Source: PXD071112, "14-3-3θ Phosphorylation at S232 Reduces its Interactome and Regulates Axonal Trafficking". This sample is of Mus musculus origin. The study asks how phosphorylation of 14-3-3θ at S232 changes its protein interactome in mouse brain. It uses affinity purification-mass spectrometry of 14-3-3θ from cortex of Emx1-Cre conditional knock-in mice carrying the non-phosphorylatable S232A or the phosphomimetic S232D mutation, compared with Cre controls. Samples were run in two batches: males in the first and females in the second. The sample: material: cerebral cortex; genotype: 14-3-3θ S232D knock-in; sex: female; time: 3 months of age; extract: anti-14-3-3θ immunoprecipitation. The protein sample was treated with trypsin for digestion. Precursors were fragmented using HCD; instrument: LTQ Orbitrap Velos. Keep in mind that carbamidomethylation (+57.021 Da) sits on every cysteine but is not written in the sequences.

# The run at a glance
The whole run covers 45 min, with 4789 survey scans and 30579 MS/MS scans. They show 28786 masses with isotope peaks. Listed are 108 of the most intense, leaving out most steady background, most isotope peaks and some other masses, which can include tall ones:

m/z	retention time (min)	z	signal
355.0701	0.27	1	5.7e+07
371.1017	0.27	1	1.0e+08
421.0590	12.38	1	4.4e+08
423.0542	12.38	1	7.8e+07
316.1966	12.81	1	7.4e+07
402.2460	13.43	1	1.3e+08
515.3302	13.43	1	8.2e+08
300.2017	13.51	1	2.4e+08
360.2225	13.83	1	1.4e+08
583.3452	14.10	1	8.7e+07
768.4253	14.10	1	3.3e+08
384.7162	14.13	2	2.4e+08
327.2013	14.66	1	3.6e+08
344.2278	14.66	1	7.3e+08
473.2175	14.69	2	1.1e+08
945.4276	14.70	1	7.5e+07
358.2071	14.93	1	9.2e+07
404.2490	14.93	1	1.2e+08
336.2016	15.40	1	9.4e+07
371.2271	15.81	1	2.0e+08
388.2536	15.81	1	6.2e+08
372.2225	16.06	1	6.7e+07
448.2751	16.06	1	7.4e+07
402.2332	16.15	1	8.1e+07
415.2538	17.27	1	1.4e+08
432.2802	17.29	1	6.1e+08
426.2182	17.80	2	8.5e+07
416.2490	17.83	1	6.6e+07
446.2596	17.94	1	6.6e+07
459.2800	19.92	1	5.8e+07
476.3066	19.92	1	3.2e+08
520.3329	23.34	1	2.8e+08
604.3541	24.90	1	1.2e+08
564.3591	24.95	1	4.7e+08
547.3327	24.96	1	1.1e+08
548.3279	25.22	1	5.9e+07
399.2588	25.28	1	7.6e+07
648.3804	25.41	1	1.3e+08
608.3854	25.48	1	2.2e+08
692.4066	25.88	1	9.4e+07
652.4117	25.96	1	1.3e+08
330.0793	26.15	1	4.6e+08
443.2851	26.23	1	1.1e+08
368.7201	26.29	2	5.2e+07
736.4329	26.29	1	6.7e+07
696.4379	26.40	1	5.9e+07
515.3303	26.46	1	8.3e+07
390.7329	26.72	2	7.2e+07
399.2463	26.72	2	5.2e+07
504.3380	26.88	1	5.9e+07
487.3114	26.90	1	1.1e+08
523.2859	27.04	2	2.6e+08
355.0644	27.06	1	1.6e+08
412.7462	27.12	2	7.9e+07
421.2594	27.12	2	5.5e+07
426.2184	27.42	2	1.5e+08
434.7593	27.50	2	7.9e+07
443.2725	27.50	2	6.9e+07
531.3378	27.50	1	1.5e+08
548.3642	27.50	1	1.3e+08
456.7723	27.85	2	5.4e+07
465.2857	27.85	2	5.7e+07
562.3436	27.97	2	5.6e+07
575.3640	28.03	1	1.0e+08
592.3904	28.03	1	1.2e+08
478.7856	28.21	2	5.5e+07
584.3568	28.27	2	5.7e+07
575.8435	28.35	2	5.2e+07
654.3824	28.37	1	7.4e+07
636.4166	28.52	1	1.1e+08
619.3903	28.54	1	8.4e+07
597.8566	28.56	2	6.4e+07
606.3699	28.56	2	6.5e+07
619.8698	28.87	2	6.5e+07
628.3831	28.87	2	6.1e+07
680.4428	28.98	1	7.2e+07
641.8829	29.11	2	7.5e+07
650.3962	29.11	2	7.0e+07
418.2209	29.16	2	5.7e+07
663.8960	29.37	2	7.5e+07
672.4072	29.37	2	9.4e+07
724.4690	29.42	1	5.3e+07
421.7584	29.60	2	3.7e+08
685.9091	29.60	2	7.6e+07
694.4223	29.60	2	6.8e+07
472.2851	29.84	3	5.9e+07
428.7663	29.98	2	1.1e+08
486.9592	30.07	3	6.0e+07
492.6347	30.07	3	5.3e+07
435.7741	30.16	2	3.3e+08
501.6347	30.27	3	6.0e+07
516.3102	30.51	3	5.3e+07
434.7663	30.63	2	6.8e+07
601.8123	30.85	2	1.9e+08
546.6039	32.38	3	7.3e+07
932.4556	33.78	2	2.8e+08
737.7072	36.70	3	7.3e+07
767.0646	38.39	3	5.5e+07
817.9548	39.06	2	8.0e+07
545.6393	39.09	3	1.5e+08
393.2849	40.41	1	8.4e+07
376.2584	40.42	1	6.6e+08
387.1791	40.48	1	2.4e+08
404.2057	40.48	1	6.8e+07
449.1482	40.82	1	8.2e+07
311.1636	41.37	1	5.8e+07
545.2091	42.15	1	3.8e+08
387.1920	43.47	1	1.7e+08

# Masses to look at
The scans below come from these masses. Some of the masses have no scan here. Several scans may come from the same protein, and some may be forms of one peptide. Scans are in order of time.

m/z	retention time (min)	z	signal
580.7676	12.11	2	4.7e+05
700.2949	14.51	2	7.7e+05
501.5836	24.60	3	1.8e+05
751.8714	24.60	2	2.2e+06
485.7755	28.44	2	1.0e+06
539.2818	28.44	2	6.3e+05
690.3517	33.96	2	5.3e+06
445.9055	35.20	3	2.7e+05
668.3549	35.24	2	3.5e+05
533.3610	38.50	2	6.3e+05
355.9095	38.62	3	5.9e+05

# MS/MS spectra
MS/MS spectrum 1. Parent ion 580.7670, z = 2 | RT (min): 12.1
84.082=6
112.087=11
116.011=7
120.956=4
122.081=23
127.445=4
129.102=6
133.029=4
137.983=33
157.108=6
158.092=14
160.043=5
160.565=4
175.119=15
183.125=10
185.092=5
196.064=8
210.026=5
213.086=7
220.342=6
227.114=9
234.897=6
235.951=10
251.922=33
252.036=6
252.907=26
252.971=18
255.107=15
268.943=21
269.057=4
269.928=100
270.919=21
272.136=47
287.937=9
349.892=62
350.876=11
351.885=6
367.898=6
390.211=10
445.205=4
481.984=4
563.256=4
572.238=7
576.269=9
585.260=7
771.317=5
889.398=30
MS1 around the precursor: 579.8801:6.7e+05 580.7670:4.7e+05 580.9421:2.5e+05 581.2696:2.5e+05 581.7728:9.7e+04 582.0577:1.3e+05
Annotation: 175.119 is y1; 390.211 is y4; 576.269 is y6; 889.398 is y9; 445.205 is y9(2+); 272.136 is b2; 585.260 is b5; 771.317 is b7; 157.108 is y1-H2O; 158.092 is y1-NH3; 255.107 is b2-NH3; 112.087 is imm. R-NH3
Potential peptides:
1. RDPSEGEASGR - probable

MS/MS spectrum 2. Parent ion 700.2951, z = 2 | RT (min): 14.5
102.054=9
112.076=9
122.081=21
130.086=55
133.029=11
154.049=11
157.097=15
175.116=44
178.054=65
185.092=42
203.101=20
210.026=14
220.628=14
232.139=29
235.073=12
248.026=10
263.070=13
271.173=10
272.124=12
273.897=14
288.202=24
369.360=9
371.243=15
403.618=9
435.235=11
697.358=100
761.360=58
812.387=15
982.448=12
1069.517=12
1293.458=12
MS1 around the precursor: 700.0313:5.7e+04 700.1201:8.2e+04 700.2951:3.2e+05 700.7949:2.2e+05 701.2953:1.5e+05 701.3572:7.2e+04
Annotation: 175.116 is y1; 288.202 is y2; 435.235 is y3; 761.360 is y6; 203.101 is b2; 271.173 is y2-NH3; 697.358 is y6-CH4SO; 812.387 is y7-CH4SO; 185.092 is b2-H2O; 272.124 is b3-H2O
Potential peptides:
1. TTSSM[+15.9949]DPNDM[+15.9949]LR - probable

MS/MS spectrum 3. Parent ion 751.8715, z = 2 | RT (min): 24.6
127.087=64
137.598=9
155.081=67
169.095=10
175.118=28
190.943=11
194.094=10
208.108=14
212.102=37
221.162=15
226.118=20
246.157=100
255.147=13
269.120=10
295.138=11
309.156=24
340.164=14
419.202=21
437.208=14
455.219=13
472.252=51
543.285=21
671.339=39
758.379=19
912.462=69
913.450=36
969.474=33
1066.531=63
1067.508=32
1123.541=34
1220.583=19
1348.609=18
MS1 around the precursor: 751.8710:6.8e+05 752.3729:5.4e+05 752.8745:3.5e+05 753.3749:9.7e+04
Annotation: 175.118 is y1; 246.157 is y2; 472.252 is y4; 543.285 is y5; 671.339 is y7; 758.379 is y8; 912.462 is y10; 969.474 is y11; 1066.531 is y12; 1123.541 is y13; 1220.583 is y14; 155.081 is b2; 226.118 is b3; 437.208 is b6; 455.219 is y4-NH3; 208.108 is b3-H2O; 419.202 is b6-H2O; 127.087 is a2; 212.102 is internal GPG; 309.156 is internal GPGP
Potential peptides:
1. GPAGPGPGPGSGAAPEAR - secure

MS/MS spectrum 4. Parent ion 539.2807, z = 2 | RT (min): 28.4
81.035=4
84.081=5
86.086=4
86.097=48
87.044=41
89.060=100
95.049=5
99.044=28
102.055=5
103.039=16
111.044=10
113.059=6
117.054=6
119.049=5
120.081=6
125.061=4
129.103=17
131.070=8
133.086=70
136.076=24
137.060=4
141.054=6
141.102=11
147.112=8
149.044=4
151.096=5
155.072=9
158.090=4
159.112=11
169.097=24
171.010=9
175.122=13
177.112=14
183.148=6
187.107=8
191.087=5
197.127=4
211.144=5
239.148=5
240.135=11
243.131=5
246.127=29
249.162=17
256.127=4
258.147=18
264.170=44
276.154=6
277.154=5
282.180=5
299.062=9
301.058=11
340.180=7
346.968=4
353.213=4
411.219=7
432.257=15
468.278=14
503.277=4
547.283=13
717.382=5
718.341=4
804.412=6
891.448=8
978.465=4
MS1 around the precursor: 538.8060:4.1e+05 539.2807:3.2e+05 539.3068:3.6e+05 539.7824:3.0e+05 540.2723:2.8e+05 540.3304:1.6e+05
Annotation: 175.122 is y1; 432.257 is y4; 547.283 is y5; 717.382 is y7; 804.412 is y8; 891.448 is y9; 978.465 is y10; 187.107 is b2; 158.090 is y1-NH3; 169.097 is b2-H2O; 256.127 is b3-H2O; 159.112 is a2; 86.097 is imm. L/I
Potential peptides:
1. VSSSGLDSLGR - secure

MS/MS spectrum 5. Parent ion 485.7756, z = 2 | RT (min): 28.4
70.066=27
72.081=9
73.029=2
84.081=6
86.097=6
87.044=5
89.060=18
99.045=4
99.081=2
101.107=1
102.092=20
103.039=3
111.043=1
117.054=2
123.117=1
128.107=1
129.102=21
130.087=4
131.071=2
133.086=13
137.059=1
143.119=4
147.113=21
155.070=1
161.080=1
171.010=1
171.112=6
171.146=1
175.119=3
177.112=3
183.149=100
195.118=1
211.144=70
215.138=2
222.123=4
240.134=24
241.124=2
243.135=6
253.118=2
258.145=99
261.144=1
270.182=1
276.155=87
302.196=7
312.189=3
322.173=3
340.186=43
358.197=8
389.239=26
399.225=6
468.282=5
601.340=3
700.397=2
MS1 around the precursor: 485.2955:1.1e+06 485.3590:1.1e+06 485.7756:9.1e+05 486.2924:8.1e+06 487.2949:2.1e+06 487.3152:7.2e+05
Annotation: 147.113 is y1; 276.155 is y2; 389.239 is y3; 211.144 is b2; 340.186 is b3; 129.102 is y1-H2O; 130.087 is y1-NH3; 258.145 is y2-H2O; 322.173 is b3-H2O; 183.149 is a2; 312.189 is a3; 215.138 is internal EI-CO; 243.135 is internal EI; 70.066 is imm. P; 84.081 is imm. K-NH3; 86.097 is imm. L/I; 101.107 is imm. K
Potential peptides:
1. LPEEILEK - probable

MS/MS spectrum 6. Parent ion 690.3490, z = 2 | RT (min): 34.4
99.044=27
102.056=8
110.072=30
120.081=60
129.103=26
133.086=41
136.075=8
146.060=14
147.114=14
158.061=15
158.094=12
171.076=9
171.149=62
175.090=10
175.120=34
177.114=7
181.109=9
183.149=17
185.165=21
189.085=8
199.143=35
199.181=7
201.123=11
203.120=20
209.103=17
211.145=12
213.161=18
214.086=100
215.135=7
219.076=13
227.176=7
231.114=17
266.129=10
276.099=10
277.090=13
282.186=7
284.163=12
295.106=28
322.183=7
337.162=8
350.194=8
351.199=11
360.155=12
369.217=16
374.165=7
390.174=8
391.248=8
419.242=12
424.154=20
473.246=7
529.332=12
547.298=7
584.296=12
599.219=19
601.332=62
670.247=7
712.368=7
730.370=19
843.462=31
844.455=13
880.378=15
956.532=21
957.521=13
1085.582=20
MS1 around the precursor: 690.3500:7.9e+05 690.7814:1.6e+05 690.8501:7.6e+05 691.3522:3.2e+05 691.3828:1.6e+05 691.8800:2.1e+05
Annotation: 175.120 is y1; 601.332 is y5; 730.370 is y6; 843.462 is y7; 956.532 is y8; 1085.582 is y9; 295.106 is b2; 424.154 is b3; 158.094 is y1-NH3; 374.165 is y3-NH3; 584.296 is y5-NH3; 712.368 is y6-H2O; 231.114 is b2-CH4SO; 360.155 is b3-CH4SO; 102.056 is imm. E; 120.081 is imm. F
Potential peptides:
1. FM[+15.9949]ELLEPLSER - secure

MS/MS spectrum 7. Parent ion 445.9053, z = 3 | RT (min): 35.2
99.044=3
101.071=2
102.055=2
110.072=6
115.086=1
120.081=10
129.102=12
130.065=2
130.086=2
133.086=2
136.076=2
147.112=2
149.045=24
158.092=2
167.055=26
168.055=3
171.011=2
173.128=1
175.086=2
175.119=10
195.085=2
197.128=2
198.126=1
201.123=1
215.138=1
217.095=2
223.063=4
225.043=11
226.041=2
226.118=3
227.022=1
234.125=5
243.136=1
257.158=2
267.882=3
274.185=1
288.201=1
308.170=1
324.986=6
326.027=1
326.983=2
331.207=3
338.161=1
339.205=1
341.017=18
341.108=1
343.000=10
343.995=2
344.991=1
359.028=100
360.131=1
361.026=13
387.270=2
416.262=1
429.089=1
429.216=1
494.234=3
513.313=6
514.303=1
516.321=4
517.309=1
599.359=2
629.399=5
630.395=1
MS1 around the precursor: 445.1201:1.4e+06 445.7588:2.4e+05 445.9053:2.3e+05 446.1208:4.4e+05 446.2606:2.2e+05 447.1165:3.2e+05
Annotation: 175.119 is y1; 288.201 is y2; 416.262 is y3; 513.313 is y4; 257.158 is y4(2+); 195.085 is b2; 308.170 is b3; 494.234 is b5; 158.092 is y1-NH3; 101.071 is imm. Q; 102.055 is imm. E; 110.072 is imm. H
Potential peptides:
1. HGLADLSEPQLR - probable

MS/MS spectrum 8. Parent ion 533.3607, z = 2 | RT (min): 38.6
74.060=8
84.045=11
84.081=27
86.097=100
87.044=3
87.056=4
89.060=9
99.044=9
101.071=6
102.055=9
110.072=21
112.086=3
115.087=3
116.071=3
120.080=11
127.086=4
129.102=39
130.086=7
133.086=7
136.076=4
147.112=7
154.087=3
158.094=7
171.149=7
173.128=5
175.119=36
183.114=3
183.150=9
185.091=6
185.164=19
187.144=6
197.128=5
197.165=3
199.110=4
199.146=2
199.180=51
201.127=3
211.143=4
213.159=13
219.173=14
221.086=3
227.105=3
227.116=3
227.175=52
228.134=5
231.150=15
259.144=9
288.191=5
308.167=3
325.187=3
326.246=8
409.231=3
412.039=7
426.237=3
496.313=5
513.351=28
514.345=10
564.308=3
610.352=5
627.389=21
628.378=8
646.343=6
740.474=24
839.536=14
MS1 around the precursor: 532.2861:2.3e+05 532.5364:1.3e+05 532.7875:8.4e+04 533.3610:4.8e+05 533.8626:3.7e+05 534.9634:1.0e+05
Annotation: 175.119 is y1; 513.351 is y4; 627.389 is y5; 740.474 is y6; 839.536 is y7; 227.175 is b2; 326.246 is b3; 158.094 is y1-NH3; 199.180 is a2; 183.150 is internal PI-CO; 185.164 is internal LV-CO; 211.143 is internal PI; 213.159 is internal LV; 228.134 is internal LN; 325.187 is internal LNP; 84.081 is imm. K-NH3; 86.097 is imm. L/I; 87.056 is imm. N; 112.086 is imm. R-NH3
Potential peptides:
1. LLVLNPIKR - secure

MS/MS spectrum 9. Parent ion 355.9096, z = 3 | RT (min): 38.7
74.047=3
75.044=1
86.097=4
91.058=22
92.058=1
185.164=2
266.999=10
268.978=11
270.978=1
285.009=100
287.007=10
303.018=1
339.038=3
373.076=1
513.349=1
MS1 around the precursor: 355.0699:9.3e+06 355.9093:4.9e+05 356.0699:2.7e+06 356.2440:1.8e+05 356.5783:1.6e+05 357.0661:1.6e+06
Annotation: 513.349 is y4; 86.097 is imm. L/I
Potential peptides:
1. LLVLNPIKR - uncertain

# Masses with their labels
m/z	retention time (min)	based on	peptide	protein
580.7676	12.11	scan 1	RDPSEGEASGR	Mark1
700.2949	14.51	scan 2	TTSSM[+15.9949]DPNDM[+15.9949]LR	Mark1
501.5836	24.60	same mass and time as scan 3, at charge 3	GPAGPGPGPGSGAAPEAR	Dlgap3
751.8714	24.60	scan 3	GPAGPGPGPGSGAAPEAR	Dlgap3
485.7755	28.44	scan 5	LPEEILEK	Dlgap3
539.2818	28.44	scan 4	VSSSGLDSLGR	Ppfia3
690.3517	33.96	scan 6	FM[+15.9949]ELLEPLSER	Sptbn1
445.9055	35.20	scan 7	HGLADLSEPQLR	Herc1
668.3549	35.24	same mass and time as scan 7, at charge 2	HGLADLSEPQLR	Herc1
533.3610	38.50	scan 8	LLVLNPIKR	Mark1
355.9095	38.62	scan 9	LLVLNPIKR (uncertain)	Mark1, if the peptide is right

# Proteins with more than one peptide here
- Scans 1, 2 and 8: 3 peptides of Serine/threonine-protein kinase MARK1 (Mark1, Q8VHJ5). These scans cover residues 291-299, 663-673 and 708-719 of its 795 residues. Scan 9 may belong here too.
- Scans 3 and 5: 2 peptides of Disks large-associated protein 3 (Dlgap3, Q6PFD5). These scans cover residues 145-162 and 823-830 of its 977 residues.